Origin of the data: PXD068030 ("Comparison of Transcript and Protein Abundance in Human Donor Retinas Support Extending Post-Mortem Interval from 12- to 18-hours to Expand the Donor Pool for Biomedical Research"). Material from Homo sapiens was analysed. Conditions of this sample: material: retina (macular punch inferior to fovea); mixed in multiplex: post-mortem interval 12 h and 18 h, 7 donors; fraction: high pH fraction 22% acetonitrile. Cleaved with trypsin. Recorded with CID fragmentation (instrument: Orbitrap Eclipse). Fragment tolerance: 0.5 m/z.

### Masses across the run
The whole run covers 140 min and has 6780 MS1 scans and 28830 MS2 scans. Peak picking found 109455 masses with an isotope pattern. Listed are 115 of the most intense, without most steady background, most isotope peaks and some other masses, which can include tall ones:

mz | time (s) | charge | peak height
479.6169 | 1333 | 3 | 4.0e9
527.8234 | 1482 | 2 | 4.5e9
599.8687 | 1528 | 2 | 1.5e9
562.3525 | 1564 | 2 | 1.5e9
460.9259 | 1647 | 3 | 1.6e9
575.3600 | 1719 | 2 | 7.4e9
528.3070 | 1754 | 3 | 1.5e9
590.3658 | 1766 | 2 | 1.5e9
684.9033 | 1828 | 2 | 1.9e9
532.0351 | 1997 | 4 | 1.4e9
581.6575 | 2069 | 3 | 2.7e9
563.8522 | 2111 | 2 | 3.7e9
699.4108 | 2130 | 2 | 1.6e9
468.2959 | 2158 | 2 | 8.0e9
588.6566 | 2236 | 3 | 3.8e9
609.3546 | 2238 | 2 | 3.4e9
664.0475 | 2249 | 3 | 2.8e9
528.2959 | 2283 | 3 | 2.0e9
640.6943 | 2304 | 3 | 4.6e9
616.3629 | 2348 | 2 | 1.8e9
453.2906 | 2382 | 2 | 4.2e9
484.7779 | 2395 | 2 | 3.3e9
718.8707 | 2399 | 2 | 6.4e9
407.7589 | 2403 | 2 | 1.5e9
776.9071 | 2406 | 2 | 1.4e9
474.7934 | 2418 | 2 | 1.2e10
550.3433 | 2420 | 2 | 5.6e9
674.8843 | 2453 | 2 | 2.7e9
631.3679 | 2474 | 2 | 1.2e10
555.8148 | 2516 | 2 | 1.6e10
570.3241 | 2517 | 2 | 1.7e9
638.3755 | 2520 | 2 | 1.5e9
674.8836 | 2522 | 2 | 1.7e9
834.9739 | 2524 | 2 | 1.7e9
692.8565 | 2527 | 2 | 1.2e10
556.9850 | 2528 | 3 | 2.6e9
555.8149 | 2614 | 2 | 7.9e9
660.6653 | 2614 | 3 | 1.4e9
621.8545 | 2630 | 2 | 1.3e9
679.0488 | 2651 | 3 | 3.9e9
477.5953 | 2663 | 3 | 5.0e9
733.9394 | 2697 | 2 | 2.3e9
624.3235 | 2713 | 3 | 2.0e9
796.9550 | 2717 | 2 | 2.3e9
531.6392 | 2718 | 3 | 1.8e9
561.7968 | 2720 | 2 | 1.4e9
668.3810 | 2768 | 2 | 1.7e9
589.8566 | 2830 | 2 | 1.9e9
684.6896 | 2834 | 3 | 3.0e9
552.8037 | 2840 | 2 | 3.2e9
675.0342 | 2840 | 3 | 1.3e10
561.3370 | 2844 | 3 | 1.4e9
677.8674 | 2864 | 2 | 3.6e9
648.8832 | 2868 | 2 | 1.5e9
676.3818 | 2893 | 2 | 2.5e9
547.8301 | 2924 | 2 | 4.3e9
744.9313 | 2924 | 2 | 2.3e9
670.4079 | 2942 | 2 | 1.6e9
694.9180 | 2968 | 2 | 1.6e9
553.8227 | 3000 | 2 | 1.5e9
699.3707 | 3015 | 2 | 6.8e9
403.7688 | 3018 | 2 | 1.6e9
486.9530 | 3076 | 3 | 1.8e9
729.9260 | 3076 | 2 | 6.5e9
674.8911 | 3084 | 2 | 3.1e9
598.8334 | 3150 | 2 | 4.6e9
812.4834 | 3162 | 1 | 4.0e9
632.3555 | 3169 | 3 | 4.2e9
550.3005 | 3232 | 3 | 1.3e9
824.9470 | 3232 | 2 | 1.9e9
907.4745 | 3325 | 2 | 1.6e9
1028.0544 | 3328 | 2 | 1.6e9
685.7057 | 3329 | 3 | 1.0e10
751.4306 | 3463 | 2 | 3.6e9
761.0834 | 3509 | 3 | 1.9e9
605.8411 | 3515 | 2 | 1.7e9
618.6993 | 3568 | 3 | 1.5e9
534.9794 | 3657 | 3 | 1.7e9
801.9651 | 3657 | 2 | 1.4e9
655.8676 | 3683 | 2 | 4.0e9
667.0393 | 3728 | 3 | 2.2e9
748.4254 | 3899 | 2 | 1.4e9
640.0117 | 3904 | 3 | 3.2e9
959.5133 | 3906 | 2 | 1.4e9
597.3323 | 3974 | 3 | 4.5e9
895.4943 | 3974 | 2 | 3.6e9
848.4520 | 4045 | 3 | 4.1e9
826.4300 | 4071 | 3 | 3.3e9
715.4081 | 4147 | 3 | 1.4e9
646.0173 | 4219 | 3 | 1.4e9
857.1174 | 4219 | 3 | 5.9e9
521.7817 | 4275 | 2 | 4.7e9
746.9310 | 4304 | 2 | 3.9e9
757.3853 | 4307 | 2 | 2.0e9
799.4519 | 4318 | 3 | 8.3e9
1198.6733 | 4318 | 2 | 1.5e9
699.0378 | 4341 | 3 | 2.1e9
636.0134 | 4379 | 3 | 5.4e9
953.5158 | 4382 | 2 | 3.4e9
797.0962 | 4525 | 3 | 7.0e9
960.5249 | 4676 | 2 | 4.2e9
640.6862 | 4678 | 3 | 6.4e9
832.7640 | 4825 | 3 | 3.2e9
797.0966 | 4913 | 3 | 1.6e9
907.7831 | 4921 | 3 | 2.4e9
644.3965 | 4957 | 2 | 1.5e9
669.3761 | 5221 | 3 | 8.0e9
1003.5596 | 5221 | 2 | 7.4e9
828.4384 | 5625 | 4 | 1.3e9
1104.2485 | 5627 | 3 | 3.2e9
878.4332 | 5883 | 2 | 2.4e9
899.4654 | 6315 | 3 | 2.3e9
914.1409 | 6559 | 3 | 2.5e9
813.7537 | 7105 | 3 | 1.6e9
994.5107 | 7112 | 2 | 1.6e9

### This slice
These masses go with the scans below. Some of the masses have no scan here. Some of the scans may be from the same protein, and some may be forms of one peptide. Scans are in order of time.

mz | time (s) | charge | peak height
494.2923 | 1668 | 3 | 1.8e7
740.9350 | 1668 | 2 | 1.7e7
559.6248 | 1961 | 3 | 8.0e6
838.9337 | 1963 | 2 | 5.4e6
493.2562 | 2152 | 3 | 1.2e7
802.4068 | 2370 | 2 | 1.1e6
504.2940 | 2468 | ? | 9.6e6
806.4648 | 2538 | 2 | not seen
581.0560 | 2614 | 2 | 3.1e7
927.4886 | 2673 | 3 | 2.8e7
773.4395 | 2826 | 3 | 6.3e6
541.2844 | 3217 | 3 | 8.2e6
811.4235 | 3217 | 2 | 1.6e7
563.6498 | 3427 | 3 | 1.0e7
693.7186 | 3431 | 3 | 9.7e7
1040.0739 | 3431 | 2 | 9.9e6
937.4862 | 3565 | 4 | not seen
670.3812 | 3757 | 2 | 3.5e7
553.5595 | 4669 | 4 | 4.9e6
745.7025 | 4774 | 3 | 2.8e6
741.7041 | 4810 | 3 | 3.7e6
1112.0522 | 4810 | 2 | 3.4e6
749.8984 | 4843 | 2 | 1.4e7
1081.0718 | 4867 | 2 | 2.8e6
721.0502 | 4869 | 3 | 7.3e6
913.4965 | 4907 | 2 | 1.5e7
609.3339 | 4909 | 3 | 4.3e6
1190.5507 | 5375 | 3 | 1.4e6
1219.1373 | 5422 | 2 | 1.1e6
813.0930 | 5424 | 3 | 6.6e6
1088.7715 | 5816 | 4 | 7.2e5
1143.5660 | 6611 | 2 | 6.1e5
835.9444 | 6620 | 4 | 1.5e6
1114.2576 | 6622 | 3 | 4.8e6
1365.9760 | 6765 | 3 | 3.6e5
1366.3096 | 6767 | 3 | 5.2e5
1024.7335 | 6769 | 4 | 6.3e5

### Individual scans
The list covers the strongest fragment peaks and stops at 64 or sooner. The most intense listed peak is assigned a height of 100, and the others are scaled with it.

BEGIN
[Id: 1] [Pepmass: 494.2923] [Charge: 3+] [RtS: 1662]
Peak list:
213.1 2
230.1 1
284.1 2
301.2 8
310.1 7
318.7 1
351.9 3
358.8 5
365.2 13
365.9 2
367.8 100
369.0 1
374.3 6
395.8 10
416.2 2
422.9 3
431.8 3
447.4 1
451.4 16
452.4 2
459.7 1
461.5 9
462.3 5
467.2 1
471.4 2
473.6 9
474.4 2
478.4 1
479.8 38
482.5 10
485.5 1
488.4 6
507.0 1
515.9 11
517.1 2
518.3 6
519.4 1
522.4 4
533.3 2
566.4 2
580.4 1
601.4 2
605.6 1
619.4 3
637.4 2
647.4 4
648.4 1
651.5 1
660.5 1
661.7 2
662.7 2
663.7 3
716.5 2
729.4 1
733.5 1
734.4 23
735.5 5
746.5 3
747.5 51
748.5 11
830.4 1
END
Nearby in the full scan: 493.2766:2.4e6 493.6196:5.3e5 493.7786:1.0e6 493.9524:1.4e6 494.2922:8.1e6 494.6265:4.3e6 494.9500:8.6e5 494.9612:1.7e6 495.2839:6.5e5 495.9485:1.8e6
Assignment: [TMTpro]-AAATQPDAK[TMTpro], 0.99
Explained peaks: y4^2 367.8, b5 747.5, b7^2 479.8, y4 734.4, y1 451.4, b5-H2O^2 365.2, b8^2 515.9, b5 isotope 748.5, y6^2 482.5, b4-H2O^2 301.2, b5^2 374.3, b3 518.3, y4-H2O^2 358.8, y4 isotope 735.5, y2 522.4, y5^2 431.8, y1 isotope 452.4, y3 637.4, b3 isotope 519.4

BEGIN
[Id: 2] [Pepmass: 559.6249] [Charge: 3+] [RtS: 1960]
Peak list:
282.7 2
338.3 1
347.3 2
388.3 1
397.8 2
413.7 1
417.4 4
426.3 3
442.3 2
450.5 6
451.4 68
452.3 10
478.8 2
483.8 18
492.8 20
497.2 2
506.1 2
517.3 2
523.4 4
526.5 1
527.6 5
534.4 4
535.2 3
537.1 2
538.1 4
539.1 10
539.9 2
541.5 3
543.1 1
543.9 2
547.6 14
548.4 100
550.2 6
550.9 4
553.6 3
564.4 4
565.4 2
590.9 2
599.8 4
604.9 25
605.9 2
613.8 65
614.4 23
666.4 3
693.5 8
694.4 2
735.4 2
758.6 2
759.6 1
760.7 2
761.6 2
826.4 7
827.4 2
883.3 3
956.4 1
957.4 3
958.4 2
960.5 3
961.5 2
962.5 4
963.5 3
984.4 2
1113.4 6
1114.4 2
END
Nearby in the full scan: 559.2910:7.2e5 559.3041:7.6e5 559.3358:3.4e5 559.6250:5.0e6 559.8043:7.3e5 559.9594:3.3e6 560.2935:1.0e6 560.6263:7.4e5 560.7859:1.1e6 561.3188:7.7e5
Assignment: [TMTpro]-SC[Carbamidomethyl]GGC[Carbamidomethyl]GTEIK[TMTpro], 0.99
Explained peaks: b8-H2O^2 548.4, y1 451.4, b9^2 613.8, b9-H2O^2 604.9, b7^2 492.8, b7-H2O^2 483.8, y1 isotope 452.3, y3 693.5, b5 826.4, b8 1113.4, y2 564.4, b6 883.3, b4 666.4, y5^2 426.3, b8 isotope 1114.4, b7 984.4, y3 isotope 694.4, b6^2 442.3, y2 isotope 565.4, b5 isotope 827.4

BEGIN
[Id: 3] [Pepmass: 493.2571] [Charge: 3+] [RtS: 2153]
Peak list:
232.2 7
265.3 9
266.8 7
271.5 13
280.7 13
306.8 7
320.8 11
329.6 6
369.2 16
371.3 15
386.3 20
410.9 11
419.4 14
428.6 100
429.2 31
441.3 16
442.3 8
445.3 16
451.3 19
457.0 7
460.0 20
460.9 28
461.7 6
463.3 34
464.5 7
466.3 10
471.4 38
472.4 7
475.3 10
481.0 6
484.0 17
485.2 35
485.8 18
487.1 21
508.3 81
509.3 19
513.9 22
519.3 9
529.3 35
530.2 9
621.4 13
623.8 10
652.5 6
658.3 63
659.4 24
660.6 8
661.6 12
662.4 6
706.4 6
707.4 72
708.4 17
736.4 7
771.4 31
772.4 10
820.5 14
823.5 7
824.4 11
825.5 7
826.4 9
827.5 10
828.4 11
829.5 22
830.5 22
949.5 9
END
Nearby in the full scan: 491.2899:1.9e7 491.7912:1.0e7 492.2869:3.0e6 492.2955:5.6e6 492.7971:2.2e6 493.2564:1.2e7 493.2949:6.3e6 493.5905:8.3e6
Assignment: [TMTpro]-SAPFIEC[Carbamidomethyl]HGR, 0.65; or [TMTpro]-ASPFLEC[Carbamidomethyl]HGR, 0.25
More than one peptide fits the precursor and some of the fragments.
Explained peaks for the leading candidate: y8^2 508.3, b4 707.4, y5 658.3, y4 529.3, b2 463.3, y6 771.4, y5 isotope 659.4, y6^2 386.3, y7^2 460.0, b4 isotope 708.4, b2-H2O 445.3, y3 369.2, b5 820.5, y5-H2O^2 320.8, b5^2 410.9, b8^2 623.8, b6^2 475.3, b6-H2O^2 466.3, y6 isotope 772.4, y4^2 265.3, y4 isotope 530.2, b6 949.5, y7^3 306.8, y2 232.2, b9^2 652.5, y5^2 329.6

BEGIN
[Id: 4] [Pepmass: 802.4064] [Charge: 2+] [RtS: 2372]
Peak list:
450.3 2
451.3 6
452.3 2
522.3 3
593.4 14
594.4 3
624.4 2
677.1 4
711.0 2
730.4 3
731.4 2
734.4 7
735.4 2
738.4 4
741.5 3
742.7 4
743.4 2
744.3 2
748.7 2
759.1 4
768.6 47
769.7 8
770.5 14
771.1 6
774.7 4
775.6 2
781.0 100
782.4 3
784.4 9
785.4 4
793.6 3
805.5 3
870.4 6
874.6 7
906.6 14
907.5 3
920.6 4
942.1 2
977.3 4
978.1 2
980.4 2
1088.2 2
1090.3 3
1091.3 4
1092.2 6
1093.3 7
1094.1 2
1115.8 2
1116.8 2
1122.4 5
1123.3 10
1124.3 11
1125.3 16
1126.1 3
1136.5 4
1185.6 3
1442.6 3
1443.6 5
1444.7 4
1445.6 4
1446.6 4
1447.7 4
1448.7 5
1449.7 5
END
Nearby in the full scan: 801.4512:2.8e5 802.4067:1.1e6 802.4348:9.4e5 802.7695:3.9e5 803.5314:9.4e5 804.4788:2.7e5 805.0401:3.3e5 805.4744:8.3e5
Assignment: [TMTpro]-YGVMDTTTAQGR, 0.90
Explained peaks: y7 734.4, b5 870.4, y11 1136.5, y9 980.4, y7 isotope 735.4, b3 624.4

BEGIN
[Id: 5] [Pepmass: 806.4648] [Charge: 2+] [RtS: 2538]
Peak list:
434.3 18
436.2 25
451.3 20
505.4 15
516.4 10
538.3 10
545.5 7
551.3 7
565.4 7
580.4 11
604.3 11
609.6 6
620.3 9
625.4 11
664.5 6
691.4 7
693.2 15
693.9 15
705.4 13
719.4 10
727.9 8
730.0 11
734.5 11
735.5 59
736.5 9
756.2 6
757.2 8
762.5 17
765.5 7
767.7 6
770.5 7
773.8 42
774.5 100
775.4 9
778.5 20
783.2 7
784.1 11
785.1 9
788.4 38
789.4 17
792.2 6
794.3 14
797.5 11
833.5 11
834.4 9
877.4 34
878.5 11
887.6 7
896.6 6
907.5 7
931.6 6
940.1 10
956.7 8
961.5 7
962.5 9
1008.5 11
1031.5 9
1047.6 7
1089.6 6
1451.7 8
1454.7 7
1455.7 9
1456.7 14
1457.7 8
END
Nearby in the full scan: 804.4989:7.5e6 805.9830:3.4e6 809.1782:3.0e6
Assignment: [TMTpro]-EAVTGN[Deamidated]GIGGK[TMTpro], 0.99
Explained peaks: y5 735.5, b6 877.4, y1 451.3, b1 434.3, b5 762.5, b2 505.4, b4 705.4, y6-NH3 833.5, a5 734.5, precursor-H2O^2 797.5, y8 1008.5, b3 604.3, b6 isotope 878.5, y5 isotope 736.5, y3 565.4, y7 907.5, b8 1047.6, y9-H2O 1089.6

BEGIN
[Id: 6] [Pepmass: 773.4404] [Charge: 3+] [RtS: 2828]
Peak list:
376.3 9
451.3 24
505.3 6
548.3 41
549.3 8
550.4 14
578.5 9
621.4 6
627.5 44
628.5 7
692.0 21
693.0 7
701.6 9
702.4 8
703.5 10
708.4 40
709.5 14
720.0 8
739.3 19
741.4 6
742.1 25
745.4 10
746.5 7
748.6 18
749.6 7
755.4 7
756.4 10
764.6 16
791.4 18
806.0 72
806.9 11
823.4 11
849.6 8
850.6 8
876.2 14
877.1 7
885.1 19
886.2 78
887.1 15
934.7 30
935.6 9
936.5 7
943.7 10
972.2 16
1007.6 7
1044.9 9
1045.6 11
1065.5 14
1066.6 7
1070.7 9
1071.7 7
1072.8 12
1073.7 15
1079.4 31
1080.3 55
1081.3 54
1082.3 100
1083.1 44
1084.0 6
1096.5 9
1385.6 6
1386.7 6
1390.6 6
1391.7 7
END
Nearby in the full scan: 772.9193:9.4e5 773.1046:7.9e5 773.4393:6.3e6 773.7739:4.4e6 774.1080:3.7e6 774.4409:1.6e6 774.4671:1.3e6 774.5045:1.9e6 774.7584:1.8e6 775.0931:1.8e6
Assignment: [TMTpro]-AGN[Deamidated]ASK[TMTpro]DEIDSAVK[TMTpro], 0.98
Explained peaks: y11^2 886.2, b10^2 806.0, b7^2 627.5, b3 548.3, y4 708.4, b13^2 934.7, y1 451.3, b8^2 692.0, b12^2 885.1, b9^2 748.6, y13^2 972.2, y2 550.4, y7 1065.5, y4 isotope 709.5, y5 823.4, y12^2 943.7, b1 376.3, y10^2 850.6, b3 isotope 549.3, b11^2 849.6, y7 isotope 1066.6, y3 621.4

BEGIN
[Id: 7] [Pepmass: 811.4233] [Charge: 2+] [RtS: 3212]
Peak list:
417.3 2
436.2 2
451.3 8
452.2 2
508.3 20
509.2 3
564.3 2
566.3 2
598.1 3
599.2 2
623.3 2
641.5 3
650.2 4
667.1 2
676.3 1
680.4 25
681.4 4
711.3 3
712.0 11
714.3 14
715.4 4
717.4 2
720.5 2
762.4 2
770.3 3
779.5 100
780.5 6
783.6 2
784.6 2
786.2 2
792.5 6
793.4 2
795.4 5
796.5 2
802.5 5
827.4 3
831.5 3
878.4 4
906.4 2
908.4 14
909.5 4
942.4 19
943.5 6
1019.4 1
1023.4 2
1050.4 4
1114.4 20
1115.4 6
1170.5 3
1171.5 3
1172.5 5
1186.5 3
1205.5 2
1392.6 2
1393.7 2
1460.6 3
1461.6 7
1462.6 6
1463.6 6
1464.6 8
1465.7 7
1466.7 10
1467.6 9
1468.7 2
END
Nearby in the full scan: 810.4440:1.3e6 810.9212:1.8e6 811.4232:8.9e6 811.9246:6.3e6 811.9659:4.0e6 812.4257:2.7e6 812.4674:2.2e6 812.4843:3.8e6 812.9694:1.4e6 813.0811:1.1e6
Assignment: [TMTpro]-M[Oxidation]FDLN[Deamidated]GDGK[TMTpro], 0.99
Explained peaks: y4 680.4, b7 1114.4, y2 508.3, b5 942.4, b3 714.3, y6 908.4, y1 451.3, b5 isotope 943.5, b7 isotope 1115.4, y5 795.4, precursor-H2O^2 802.5, b3 isotope 715.4, y4 isotope 681.4, y6 isotope 909.5, y2 isotope 509.2, b4 827.4, y8 1170.5, b8 1171.5, y5 isotope 796.5

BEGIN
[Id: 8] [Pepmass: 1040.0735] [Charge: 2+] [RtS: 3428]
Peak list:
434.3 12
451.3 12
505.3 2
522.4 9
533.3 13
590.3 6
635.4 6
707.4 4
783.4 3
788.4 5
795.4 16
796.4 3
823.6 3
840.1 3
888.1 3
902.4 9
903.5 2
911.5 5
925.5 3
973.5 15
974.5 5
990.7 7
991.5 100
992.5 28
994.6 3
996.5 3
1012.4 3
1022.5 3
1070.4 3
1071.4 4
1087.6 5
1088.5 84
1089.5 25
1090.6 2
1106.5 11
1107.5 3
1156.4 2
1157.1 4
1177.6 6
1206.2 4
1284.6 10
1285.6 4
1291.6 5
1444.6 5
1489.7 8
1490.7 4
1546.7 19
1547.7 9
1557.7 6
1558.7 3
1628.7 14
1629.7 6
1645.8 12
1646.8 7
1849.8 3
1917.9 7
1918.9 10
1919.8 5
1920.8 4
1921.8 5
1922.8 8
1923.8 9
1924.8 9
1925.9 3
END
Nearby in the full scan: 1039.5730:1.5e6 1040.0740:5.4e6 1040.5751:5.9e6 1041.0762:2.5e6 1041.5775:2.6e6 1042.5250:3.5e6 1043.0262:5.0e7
Assignment: [TMTpro]-EVGPTNADPVC[Carbamidomethyl]LAK[TMTpro], 0.99
Explained peaks: y6 991.5, b8 1088.5, y6 isotope 992.5, b8 isotope 1089.5, y12 1546.7, y4 795.4, b7 973.5, b13 1628.7, b2 533.3, b1 434.3, y13 1645.8, y1 451.3, y7 1106.5, b10 1284.6, y12 isotope 1547.7, y2 522.4, b6 902.4, y11 1489.7, y13 isotope 1646.8, b12 1557.7, y8 1177.6, b13 isotope 1629.7, b3 590.3, y3 635.4, y9 1291.6, b5 788.4, b11 1444.6, b8-NH3 1071.4, b10 isotope 1285.6, y11 isotope 1490.7, y4 isotope 796.4, b8-H2O 1070.4, y13^2 823.6, y7 isotope 1107.5, b12 isotope 1558.7, b6 isotope 903.5

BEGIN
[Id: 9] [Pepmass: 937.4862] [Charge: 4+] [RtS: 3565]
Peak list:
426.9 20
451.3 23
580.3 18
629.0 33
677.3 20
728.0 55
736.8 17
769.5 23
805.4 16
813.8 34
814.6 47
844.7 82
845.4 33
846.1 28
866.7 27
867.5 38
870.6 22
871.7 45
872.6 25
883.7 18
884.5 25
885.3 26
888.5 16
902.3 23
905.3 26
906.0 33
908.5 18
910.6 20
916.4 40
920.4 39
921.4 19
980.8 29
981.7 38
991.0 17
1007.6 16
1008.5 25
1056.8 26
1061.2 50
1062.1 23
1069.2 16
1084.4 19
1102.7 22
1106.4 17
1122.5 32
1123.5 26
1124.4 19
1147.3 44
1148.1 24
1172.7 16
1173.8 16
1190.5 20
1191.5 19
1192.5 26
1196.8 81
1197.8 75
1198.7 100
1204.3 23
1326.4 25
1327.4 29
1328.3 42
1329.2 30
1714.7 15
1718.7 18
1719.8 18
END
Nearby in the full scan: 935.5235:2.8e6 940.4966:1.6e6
Assignment: [TMTpro]-K[TMTpro]DLGSTEDGDGTDDFLTDK[TMTpro]EDEK[TMTpro], 0.99
Explained peaks: b8^2 728.0, y13^2 1061.2, y15^2 1147.3, b10^2 813.8, y5^2 629.0, b21^3 1056.8, y1 451.3, b2^2 426.9, y3-H2O 677.3, y2 580.3

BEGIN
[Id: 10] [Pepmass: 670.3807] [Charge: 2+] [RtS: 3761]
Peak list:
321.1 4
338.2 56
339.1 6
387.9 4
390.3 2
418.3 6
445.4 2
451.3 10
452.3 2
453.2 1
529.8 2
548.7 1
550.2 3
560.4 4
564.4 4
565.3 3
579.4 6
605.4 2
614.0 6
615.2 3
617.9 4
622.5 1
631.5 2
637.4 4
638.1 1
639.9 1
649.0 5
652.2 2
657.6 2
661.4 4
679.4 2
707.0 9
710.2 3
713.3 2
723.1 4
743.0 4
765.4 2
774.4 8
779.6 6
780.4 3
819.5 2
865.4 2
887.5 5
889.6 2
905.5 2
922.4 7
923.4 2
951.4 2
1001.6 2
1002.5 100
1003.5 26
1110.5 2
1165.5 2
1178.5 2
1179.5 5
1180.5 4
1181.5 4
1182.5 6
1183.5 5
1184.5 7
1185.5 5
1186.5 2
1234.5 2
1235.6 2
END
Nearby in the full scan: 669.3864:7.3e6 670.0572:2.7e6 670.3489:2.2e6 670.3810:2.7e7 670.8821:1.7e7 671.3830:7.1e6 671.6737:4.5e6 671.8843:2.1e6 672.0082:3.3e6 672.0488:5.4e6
Assignment: [TMTpro]-LGGEILDYR, 0.99
Explained peaks: b7 1002.5, y2 338.2, b7 isotope 1003.5, b5 774.4, y8 922.4, b1 418.3, b6 887.5, y2-NH3 321.1, y8 isotope 923.4

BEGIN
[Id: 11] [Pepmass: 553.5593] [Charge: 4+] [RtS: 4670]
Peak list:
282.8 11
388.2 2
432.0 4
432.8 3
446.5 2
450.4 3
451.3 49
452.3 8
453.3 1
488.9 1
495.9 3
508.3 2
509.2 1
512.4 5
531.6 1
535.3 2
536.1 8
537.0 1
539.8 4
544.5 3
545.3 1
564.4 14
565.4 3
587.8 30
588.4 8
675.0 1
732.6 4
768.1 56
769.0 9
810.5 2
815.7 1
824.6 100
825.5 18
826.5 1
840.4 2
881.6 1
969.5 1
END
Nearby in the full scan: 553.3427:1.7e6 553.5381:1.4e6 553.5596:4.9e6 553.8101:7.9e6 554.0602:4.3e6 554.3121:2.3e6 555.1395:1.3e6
Assignment: [TMTpro]-SGYIDEHELDALLK[TMTpro], 0.99
Explained peaks: b12^2 824.6, b11^2 768.1, y1 451.3, y2 564.4, y2^2 282.8, y1 isotope 452.3, y12^3 588.4, b10^2 732.6, y2 isotope 565.4, y7-H2O^2 544.5

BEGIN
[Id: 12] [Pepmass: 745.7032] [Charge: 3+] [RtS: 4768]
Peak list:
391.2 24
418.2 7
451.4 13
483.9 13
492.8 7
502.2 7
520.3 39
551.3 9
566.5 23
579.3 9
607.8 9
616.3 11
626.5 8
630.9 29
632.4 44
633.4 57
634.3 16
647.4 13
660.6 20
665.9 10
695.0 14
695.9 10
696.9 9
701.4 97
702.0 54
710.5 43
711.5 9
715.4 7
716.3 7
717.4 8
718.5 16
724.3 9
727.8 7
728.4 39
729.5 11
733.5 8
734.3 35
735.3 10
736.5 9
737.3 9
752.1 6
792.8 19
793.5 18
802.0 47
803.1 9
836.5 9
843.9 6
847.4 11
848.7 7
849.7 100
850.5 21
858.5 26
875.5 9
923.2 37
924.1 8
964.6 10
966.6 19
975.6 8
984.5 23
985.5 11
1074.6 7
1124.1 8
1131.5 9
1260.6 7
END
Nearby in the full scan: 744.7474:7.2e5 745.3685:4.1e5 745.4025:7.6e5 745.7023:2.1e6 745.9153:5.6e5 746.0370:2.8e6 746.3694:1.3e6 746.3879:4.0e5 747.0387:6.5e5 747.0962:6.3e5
Assignment: [TMTpro]-FVC[Carbamidomethyl]DSAFEQITLESER, 0.99
Explained peaks: b12-H2O^2 849.7, y5 633.4, b11^2 802.0, y4 520.3, b13^2 923.2, y6 734.3, b8^2 630.9, b12^2 858.5, y3 391.2, b6 984.5, b14^2 966.6, y5 isotope 634.3, b9^2 695.0, y5-NH3 616.3, b6 isotope 985.5, y7 847.4, y6 isotope 735.3, b2 551.3, b7 1131.5, y6-NH3 717.4, y10^2 626.5, y8 975.6, y6-H2O 716.3, y4-H2O 502.2, b6^2 492.8, b8 1260.6

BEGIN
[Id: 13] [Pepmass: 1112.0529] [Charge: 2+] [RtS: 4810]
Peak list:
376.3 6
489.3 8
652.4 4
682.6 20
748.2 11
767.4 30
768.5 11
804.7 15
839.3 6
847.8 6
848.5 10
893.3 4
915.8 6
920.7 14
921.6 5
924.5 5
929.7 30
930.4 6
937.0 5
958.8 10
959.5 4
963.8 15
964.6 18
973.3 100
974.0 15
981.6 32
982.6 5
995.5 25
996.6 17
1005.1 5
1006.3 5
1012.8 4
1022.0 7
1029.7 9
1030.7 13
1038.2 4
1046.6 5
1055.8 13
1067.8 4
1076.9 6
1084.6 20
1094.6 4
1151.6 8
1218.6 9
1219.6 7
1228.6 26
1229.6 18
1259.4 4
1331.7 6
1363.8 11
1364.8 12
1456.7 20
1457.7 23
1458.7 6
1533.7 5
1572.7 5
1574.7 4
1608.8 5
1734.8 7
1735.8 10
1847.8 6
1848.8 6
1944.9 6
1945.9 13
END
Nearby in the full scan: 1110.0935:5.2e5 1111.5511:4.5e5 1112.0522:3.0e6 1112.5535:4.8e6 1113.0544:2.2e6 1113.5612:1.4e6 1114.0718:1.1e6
Assignment: [TMTpro]-AIYDIDRPDMISYSPY, 0.99
Explained peaks: b14^2 973.3, b4 767.4, b13^2 929.7, y10 1228.6, b6 995.5, y12 isotope 1457.7, b9^2 682.6, y12 1456.7, y10 isotope 1229.6, b6 isotope 996.6, b4 isotope 768.5, b9 1363.8, b7 1151.6, b2 489.3, y14 1734.8, b1 376.3, y15 isotope 1848.8, y15 1847.8, b14 1944.9, y15^2 924.5, b3 652.4

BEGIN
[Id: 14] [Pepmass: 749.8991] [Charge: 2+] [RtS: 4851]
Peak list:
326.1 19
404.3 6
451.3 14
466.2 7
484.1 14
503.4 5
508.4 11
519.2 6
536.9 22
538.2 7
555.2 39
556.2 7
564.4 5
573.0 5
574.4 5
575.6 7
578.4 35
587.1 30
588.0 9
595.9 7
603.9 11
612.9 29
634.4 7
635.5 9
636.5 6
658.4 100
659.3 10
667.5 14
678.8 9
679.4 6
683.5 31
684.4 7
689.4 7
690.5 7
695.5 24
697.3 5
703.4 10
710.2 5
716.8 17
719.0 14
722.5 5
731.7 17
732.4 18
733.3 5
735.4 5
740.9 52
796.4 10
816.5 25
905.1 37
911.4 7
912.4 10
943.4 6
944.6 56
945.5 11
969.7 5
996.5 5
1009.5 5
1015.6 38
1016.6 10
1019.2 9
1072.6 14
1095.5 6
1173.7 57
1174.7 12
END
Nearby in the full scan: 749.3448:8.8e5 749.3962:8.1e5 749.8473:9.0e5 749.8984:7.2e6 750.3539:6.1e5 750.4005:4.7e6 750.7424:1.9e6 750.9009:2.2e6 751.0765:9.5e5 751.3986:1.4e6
Assignment: [TMTpro]-VVAELQAGTC[Carbamidomethyl]F, 0.99
Explained peaks: b9 1173.7, b6 944.6, precursor-H2O^2 740.9, y5 555.2, b7 1015.6, b5 816.5, y2 326.1, b8 1072.6, y4 484.1, b9 isotope 1174.7, b6 isotope 945.5, b4 703.4, b7 isotope 1016.6, y7 796.4, y4-H2O 466.2, y5 isotope 556.2, y10 1095.5, b1 404.3, y9 996.5, b3 574.4, b2 503.4

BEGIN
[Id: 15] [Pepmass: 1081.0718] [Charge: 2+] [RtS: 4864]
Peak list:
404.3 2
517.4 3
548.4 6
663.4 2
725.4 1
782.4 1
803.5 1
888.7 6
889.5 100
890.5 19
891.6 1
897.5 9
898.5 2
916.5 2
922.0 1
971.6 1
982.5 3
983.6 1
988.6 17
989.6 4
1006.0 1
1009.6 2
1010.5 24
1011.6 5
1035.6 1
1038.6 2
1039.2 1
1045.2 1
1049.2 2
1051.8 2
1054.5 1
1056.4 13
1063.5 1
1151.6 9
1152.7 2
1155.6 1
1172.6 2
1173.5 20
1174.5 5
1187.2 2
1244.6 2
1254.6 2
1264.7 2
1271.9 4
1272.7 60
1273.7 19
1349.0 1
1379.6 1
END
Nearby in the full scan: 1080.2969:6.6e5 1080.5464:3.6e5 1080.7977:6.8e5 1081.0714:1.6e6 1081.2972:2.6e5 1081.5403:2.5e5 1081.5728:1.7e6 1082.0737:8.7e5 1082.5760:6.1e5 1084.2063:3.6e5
Assignment: [TMTpro]-VLC[Trioxidation]GGDIYVPEDPK[TMTpro], 0.85
Explained peaks: y5 889.5, b9 1272.7, b7 1010.5, b8 1173.5, y5 isotope 890.5, b9 isotope 1273.7, y6 988.6, b6 897.5, y7 1151.6, y2 548.4, b8 isotope 1174.5, b7 isotope 1011.6, y6 isotope 989.6, a7 982.5, b2 517.4, b1 404.3, y7 isotope 1152.7, y3 663.4, b6 isotope 898.5

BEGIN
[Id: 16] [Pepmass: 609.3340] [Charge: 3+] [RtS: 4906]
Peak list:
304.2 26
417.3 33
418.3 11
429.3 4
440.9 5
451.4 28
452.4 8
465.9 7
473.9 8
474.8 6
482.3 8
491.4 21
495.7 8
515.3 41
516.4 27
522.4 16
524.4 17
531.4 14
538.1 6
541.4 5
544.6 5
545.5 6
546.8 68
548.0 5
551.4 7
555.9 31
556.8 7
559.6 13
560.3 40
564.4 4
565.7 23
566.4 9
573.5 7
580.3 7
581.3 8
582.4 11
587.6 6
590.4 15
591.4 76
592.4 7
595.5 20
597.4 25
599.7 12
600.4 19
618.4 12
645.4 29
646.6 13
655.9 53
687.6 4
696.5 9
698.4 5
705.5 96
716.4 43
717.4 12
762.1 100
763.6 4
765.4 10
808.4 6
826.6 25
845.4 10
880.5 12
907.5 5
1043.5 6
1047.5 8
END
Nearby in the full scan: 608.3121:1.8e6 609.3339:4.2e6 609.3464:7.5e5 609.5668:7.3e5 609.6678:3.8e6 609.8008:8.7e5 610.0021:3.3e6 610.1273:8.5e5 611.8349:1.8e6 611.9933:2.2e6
Assignment: [TMTpro]-ILSFDTEAEVLER, 0.99
Explained peaks: b11^2 762.1, b10^2 705.5, b8^2 591.4, b7-H2O^2 546.8, b9^2 655.9, y6 716.4, y3 417.3, b7^2 555.9, y5 645.4, y4 516.4, y2 304.2, b12^2 826.6, b6^2 491.4, b3-H2O 600.4, y9-H2O^2 522.4, a3 590.4, b2 or y9^2 531.4, b5 880.5, b3 618.4, y6 isotope 717.4, b8-H2O^2 582.4, b4 765.4, y7 845.4, b10-H2O^2 or y12-NH3^2 696.5, y8^2 473.9, b6-H2O^2 482.3, y9-H2O 1043.5, y6-H2O 698.4

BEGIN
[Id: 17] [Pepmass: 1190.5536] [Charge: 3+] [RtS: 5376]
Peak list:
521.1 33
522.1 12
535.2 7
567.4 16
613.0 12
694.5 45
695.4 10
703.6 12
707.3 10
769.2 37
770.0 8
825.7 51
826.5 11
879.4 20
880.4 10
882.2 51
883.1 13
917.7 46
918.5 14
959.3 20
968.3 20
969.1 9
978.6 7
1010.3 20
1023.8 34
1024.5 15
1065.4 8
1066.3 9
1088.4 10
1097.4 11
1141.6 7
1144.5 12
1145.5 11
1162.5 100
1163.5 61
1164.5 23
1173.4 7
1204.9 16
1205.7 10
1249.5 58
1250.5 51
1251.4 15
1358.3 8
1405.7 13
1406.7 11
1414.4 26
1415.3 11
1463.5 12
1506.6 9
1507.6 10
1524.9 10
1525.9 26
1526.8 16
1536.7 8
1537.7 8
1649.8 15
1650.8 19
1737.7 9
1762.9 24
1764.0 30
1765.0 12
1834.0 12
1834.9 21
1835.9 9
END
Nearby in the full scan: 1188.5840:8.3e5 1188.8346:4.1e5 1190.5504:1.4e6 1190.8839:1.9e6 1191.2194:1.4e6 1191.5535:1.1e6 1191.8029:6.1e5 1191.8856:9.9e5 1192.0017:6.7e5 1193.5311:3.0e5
Assignment: [TMTpro]-VYPGEQYTYMLLATEEQSPGEGDGN[Deamidated]C[Carbamidomethyl]VTR, 0.95
Explained peaks: y11 1162.5, y11 isotope 1163.5, y12 1249.5, b12^2 882.2, y12 isotope 1250.5, b11^2 825.7, b13^2 917.7, b15-H2O^2 1023.8, b12 isotope 1764.0, b12 1762.9, y8 879.4, b14^2 968.3, b11 isotope 1650.8, b2 567.4, b18^2 1204.9, b11 1649.8, b9 1405.7, y11-H2O 1144.5, b13 1834.0, b16^2 1097.4, y11-H2O isotope 1145.5, b9 isotope 1406.7, y14 isotope 1507.6, y6 707.3, y8 isotope 880.4, y14 1506.6, b10 isotope 1537.7, b10 1536.7, y10 1065.4, b7 1141.6, y4 535.2, b6 978.6

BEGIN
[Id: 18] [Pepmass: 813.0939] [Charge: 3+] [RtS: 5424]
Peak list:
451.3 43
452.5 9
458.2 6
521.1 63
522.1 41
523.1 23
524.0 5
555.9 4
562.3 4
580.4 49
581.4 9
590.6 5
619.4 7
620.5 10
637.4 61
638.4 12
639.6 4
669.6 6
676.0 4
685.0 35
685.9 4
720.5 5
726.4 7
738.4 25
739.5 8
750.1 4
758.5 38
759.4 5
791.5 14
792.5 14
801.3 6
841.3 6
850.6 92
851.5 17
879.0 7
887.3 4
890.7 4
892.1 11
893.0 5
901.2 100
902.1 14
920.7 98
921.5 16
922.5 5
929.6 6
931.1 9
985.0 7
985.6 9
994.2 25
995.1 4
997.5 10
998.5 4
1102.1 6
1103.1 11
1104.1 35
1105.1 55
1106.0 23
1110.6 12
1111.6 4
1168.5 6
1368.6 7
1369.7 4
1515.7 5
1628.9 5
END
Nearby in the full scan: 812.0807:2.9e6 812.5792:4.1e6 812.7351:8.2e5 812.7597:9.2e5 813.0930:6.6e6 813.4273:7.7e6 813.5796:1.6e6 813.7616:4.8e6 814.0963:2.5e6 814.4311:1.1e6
Assignment: [TMTpro]-EEYN[Deamidated]GVIEEFLATGEK[TMTpro], 0.98
Explained peaks: b13^2 901.2, b14-H2O^2 920.7, b12^2 850.6, y3 637.4, y2 580.4, y1 451.3, b10^2 758.5, b9^2 685.0, y4 738.4, b15^2 994.2, y5-NH3 792.5, y5-H2O 791.5, y3 isotope 638.4, b7 1110.6, b13-H2O^2 892.1, b6 997.5, b8^2 620.5, y2 isotope 581.4, y1 isotope 452.5, y4 isotope 739.5, y3-H2O 619.4, b9 1368.6, b3 726.4, b15-H2O^2 985.0, b4 841.3, b10 1515.7, y4-H2O 720.5, b11 1628.9, b7 isotope 1111.6, b6 isotope 998.5, y2-H2O 562.3, b9-H2O^2 676.0, b9 isotope 1369.7

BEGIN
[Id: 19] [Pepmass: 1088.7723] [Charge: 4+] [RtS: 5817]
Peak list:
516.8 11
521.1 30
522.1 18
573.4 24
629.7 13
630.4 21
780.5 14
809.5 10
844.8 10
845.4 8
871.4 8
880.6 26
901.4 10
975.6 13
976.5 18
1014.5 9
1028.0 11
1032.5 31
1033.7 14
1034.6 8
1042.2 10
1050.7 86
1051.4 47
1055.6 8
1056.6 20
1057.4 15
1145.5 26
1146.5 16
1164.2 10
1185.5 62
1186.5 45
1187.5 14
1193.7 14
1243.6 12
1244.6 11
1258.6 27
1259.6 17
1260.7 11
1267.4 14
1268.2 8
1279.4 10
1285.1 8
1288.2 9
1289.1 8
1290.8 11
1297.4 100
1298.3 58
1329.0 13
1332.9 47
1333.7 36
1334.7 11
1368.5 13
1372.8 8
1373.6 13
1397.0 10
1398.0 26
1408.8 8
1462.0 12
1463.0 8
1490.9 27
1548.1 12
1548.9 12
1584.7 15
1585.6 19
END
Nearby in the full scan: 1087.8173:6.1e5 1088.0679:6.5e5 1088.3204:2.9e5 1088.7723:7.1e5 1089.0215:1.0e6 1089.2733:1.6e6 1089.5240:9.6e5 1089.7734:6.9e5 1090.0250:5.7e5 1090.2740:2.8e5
Assignment: [TMTpro]-DYC[Carbamidomethyl]GTMIIDGEEAPVAYTLDDTK[TMTpro]PEGNYAAIM[Oxidation]GF, 0.65; or [TMTpro]-DYC[Carbamidomethyl]GTMIIDGEEAPVAYTLDDTK[TMTpro]P[Oxidation]EGNYAAIMGF, 0.25
Same sequence; the site is what is uncertain.
Explained peaks for the leading candidate: y21^2 1297.4, y11 1185.5, y22^2 1332.9, y11 isotope 1186.5, b6 1032.5, b8 1258.6, b7 1145.5, b8 isotope 1259.6, b7 isotope 1146.5, b23^2 1584.7, b19-H2O^2 1193.7, b9 1373.6, b22^2 1368.5, y26^2 1548.1, y24^2 1462.0, y23^2 1397.0, y12^2 809.5, b5 901.4, y21-H2O^2 1288.2

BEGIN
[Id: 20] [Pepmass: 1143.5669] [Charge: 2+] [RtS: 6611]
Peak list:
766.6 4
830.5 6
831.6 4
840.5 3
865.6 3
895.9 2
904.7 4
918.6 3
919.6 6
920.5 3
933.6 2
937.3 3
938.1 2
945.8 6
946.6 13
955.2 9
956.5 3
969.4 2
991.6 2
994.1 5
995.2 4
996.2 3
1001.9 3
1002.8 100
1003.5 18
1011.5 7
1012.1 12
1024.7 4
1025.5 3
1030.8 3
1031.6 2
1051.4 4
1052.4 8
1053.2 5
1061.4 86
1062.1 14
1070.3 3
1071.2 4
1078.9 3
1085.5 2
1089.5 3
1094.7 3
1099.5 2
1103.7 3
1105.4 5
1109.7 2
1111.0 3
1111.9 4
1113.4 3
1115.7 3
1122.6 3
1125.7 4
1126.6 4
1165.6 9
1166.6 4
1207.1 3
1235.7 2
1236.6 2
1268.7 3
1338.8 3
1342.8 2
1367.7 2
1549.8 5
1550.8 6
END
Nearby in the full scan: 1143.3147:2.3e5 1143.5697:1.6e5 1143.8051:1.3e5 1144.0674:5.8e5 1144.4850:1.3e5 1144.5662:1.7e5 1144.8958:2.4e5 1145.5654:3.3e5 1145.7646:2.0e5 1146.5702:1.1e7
Assignment: [TMTpro]-VVDDNGFNPTWEETLVF, 0.75
Explained peaks: b8 1165.6, b5-NH3 830.5, b11 1549.8, b5-NH3 isotope 831.6, b7 1051.4, b8 isotope 1166.6, y10 1235.7

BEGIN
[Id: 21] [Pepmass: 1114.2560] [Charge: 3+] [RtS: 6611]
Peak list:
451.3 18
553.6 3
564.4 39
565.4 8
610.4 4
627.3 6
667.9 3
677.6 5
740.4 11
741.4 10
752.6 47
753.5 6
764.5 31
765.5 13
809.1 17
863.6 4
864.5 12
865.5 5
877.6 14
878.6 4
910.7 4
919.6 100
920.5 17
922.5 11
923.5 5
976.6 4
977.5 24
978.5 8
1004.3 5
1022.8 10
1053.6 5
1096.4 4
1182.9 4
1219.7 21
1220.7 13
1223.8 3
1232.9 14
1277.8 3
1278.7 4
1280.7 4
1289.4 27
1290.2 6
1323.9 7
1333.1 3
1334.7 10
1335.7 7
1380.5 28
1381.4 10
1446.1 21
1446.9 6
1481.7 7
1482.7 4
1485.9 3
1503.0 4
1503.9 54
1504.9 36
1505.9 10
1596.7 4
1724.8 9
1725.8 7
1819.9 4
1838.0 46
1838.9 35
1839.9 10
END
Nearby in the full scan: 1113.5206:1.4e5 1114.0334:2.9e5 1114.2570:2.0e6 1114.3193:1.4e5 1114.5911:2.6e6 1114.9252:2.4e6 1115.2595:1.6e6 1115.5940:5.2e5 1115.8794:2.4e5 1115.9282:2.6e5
Assignment: [TMTpro]-DTDEVIELDFDQLPEGDEVISILK[TMTpro], 0.99
Explained peaks: b13^2 919.6, y11 1503.9, y11^2 752.6, b13 1838.0, y2 564.4, y11 isotope 1504.9, b13 isotope 1838.9, y4 764.5, b22-H2O^2 1380.5, b6 977.5, b8 1219.7, b23^2 1446.1, y1 451.3, y12^2 809.1, b19^2 1232.9, y5 877.6, b5 864.5, b9 1334.7, b12 1724.8, y2 isotope 565.4, b6 isotope 978.5, b10 1481.7, b9 isotope 1335.7, b12 isotope 1725.8, b21-H2O^2 1323.9, y3 677.6, y15^2 1004.3, b5 isotope 865.5, b10 isotope 1482.7, b13-H2O^2 910.7, y6 976.6, y5 isotope 878.6, b13-H2O 1819.9, b11 1596.7, y18^2 1182.9, y9 1277.8, b9^2 667.9, y11-H2O 1485.9, b19-H2O^2 1223.8

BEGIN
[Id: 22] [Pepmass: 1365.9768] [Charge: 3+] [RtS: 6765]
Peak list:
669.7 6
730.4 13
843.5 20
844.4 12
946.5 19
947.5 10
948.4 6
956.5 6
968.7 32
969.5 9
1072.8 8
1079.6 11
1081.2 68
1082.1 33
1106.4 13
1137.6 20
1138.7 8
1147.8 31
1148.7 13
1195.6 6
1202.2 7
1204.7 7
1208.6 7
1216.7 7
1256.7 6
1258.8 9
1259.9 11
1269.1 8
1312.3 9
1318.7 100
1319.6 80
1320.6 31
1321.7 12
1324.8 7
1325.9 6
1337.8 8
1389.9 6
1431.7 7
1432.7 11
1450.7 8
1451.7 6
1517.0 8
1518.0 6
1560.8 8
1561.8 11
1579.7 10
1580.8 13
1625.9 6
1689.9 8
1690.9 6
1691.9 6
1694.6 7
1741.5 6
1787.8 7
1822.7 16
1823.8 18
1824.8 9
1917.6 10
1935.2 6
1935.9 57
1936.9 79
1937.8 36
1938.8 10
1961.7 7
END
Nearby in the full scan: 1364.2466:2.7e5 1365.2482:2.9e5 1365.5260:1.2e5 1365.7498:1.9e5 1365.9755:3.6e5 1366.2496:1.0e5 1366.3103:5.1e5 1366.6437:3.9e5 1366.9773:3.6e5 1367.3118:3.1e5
Assignment: [TMTpro]-TQC[Carbamidomethyl]QAWEELEDQLPNFLEELPDC[Carbamidomethyl]PC[Carbamidomethyl]TLTQAR, 0.90
Explained peaks: y11 1318.7, y11 isotope 1319.6, b13 isotope 1936.9, y18^2 1081.2, b13 1935.9, b13^2 968.7, b16^2 1147.8, y19^2 1137.6, y8 946.5, b12 isotope 1823.8, b12 1822.7, y9 1106.4, b10 isotope 1580.8, b18-H2O^2 1259.9, b9-H2O 1432.7, b10-H2O 1561.8, b6 1079.6, b10 1579.7, y8 isotope 947.5, b18^2 1269.1, y14 1689.9, b9 1450.7, y13 1560.8, y12 1431.7, b7 1208.6, y14 isotope 1690.9, b9 isotope 1451.7, b20^2 1389.9

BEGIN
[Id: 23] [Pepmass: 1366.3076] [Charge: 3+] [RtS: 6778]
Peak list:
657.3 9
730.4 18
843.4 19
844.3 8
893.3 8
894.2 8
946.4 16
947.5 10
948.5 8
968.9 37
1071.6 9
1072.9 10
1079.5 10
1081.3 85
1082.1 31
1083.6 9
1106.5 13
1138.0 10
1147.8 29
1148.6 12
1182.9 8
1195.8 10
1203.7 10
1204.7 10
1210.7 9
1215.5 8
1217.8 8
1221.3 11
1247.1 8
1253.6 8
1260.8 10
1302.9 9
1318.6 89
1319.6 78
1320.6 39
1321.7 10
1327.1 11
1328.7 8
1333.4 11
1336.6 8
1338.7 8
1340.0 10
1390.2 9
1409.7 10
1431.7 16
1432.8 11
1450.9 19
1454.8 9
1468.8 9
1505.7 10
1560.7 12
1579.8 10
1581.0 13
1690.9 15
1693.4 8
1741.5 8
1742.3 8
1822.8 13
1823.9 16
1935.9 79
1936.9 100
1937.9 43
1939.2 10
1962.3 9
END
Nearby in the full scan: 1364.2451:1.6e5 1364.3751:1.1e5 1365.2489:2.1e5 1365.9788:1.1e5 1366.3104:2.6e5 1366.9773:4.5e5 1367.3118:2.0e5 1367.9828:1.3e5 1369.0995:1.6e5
Assignment: [TMTpro]-TQC[Carbamidomethyl]QAWEELEDQLPNFLEELPDC[Carbamidomethyl]PC[Carbamidomethyl]TLTQAR via the M+1 peak, 0.65; or [TMTpro]-TQC[Carbamidomethyl]QAWEELEDQLPN[Deamidated]FLEELPDC[Carbamidomethyl]PC[Carbamidomethyl]TLTQAR, 0.15; or [TMTpro]-TQC[Carbamidomethyl]QAWEELEDQ[Deamidated]LPNFLEELPDC[Carbamidomethyl]PC[Carbamidomethyl]TLTQAR, 0.05
Explained peaks for the leading candidate: b13 isotope 1936.9, y11 1318.6, y18^2 1081.3, b13 1935.9, y11 isotope 1319.6, b16^2 1147.8, y8 946.4, y12 1431.7, b12 isotope 1823.9, y9 1106.5, b12 1822.8, y13 1560.7, y12 isotope 1432.8, b19^2 1333.4, y19^2 1138.0, b10 1579.8, b6 1079.5, y8 isotope 947.5

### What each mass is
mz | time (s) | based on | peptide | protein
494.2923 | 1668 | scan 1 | [TMTpro]-AAATQPDAK[TMTpro] | SND1
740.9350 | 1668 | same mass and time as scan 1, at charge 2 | [TMTpro]-AAATQPDAK[TMTpro] | SND1
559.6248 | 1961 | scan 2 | [TMTpro]-SC[Carbamidomethyl]GGC[Carbamidomethyl]GTEIK[TMTpro] | ABLIM2
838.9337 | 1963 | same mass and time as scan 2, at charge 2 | [TMTpro]-SC[Carbamidomethyl]GGC[Carbamidomethyl]GTEIK[TMTpro] | ABLIM2
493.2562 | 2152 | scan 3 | [TMTpro]-SAPFIEC[Carbamidomethyl]HGR (uncertain) | COL4A1 (or a close relative), if the peptide is right
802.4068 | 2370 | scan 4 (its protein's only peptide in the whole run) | [TMTpro]-YGVMDTTTAQGR | DHRS7B (rests on one peptide)
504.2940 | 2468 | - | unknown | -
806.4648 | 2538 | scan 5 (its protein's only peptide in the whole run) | [TMTpro]-EAVTGN[Deamidated]GIGGK[TMTpro] | CBX4 (rests on one peptide)
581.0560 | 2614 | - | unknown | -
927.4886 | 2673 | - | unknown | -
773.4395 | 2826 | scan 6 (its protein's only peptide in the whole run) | [TMTpro]-AGN[Deamidated]ASK[TMTpro]DEIDSAVK[TMTpro] | WARS1 (rests on one peptide)
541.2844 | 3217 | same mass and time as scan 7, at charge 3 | [TMTpro]-M[Oxidation]FDLN[Deamidated]GDGK[TMTpro] | CALB2
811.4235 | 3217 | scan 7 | [TMTpro]-M[Oxidation]FDLN[Deamidated]GDGK[TMTpro] | CALB2
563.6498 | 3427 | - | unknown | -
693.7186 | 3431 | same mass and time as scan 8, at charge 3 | [TMTpro]-EVGPTNADPVC[Carbamidomethyl]LAK[TMTpro] | CP
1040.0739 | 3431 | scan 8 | [TMTpro]-EVGPTNADPVC[Carbamidomethyl]LAK[TMTpro] | CP
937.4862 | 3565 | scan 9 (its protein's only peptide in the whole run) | [TMTpro]-K[TMTpro]DLGSTEDGDGTDDFLTDK[TMTpro]EDEK[TMTpro] | SURF2 (rests on one peptide)
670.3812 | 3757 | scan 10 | [TMTpro]-LGGEILDYR | ABLIM2
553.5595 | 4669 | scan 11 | [TMTpro]-SGYIDEHELDALLK[TMTpro] | CALB2
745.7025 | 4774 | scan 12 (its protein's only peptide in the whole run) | [TMTpro]-FVC[Carbamidomethyl]DSAFEQITLESER | PRPF40B (rests on one peptide)
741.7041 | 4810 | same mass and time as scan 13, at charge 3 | [TMTpro]-AIYDIDRPDMISYSPY | ABLIM2
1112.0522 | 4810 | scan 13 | [TMTpro]-AIYDIDRPDMISYSPY | ABLIM2
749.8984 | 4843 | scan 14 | [TMTpro]-VVAELQAGTC[Carbamidomethyl]F | ALDH9A1
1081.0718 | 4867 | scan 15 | [TMTpro]-VLC[Trioxidation]GGDIYVPEDPK[TMTpro] | ALDH9A1
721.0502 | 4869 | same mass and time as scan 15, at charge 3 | [TMTpro]-VLC[Trioxidation]GGDIYVPEDPK[TMTpro] | ALDH9A1
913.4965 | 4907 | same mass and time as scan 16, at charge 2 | [TMTpro]-ILSFDTEAEVLER | ALDH9A1
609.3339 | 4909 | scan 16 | [TMTpro]-ILSFDTEAEVLER | ALDH9A1
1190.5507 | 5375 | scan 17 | [TMTpro]-VYPGEQYTYMLLATEEQSPGEGDGN[Deamidated]C[Carbamidomethyl]VTR | CP
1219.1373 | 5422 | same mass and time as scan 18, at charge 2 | [TMTpro]-EEYN[Deamidated]GVIEEFLATGEK[TMTpro] | RNPEP
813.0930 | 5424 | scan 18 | [TMTpro]-EEYN[Deamidated]GVIEEFLATGEK[TMTpro] | RNPEP
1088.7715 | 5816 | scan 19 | [TMTpro]-DYC[Carbamidomethyl]GTMIIDGEEAPVAYTLDDTK[TMTpro]PEGNYAAIM[Oxidation]GF (site uncertain) | MAOB
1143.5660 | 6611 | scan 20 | [TMTpro]-VVDDNGFNPTWEETLVF (uncertain) | PLCH2, if the peptide is right
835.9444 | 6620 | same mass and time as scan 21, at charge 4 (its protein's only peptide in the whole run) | [TMTpro]-DTDEVIELDFDQLPEGDEVISILK[TMTpro] | CTR9 (rests on one peptide)
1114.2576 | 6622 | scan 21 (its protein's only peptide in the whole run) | [TMTpro]-DTDEVIELDFDQLPEGDEVISILK[TMTpro] | CTR9 (rests on one peptide)
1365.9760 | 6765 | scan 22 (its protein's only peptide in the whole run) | [TMTpro]-TQC[Carbamidomethyl]QAWEELEDQLPNFLEELPDC[Carbamidomethyl]PC[Carbamidomethyl]TLTQAR | SUSD2 (rests on one peptide)
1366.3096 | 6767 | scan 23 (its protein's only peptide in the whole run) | [TMTpro]-TQC[Carbamidomethyl]QAWEELEDQLPNFLEELPDC[Carbamidomethyl]PC[Carbamidomethyl]TLTQAR via the M+1 peak (modification uncertain) | SUSD2 (rests on one peptide)
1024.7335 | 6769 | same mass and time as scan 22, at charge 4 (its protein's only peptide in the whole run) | [TMTpro]-TQC[Carbamidomethyl]QAWEELEDQLPNFLEELPDC[Carbamidomethyl]PC[Carbamidomethyl]TLTQAR | SUSD2 (rests on one peptide)

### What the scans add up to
- Scans 2, 10 and 13: 3 peptides of Actin-binding LIM protein 2 (ABLIM2, Q6H8Q1). These scans cover residues 152-161, 303-311 and 321-336 of its 611 residues.
- Scans 7 and 11: 2 peptides of Calretinin (CALB2, P22676). These scans cover residues 162-170 and 212-225 of its 271 residues.
- Scans 8 and 17: 2 peptides of Ceruloplasmin (CP, P00450). These scans cover residues 149-177 and 524-537 of its 1065 residues.
- Scans 14, 15 and 16: 3 peptides of 4-trimethylaminobutyraldehyde dehydrogenase (ALDH9A1, P49189). These scans cover residues 353-366, 399-411 and 434-444 of its 494 residues.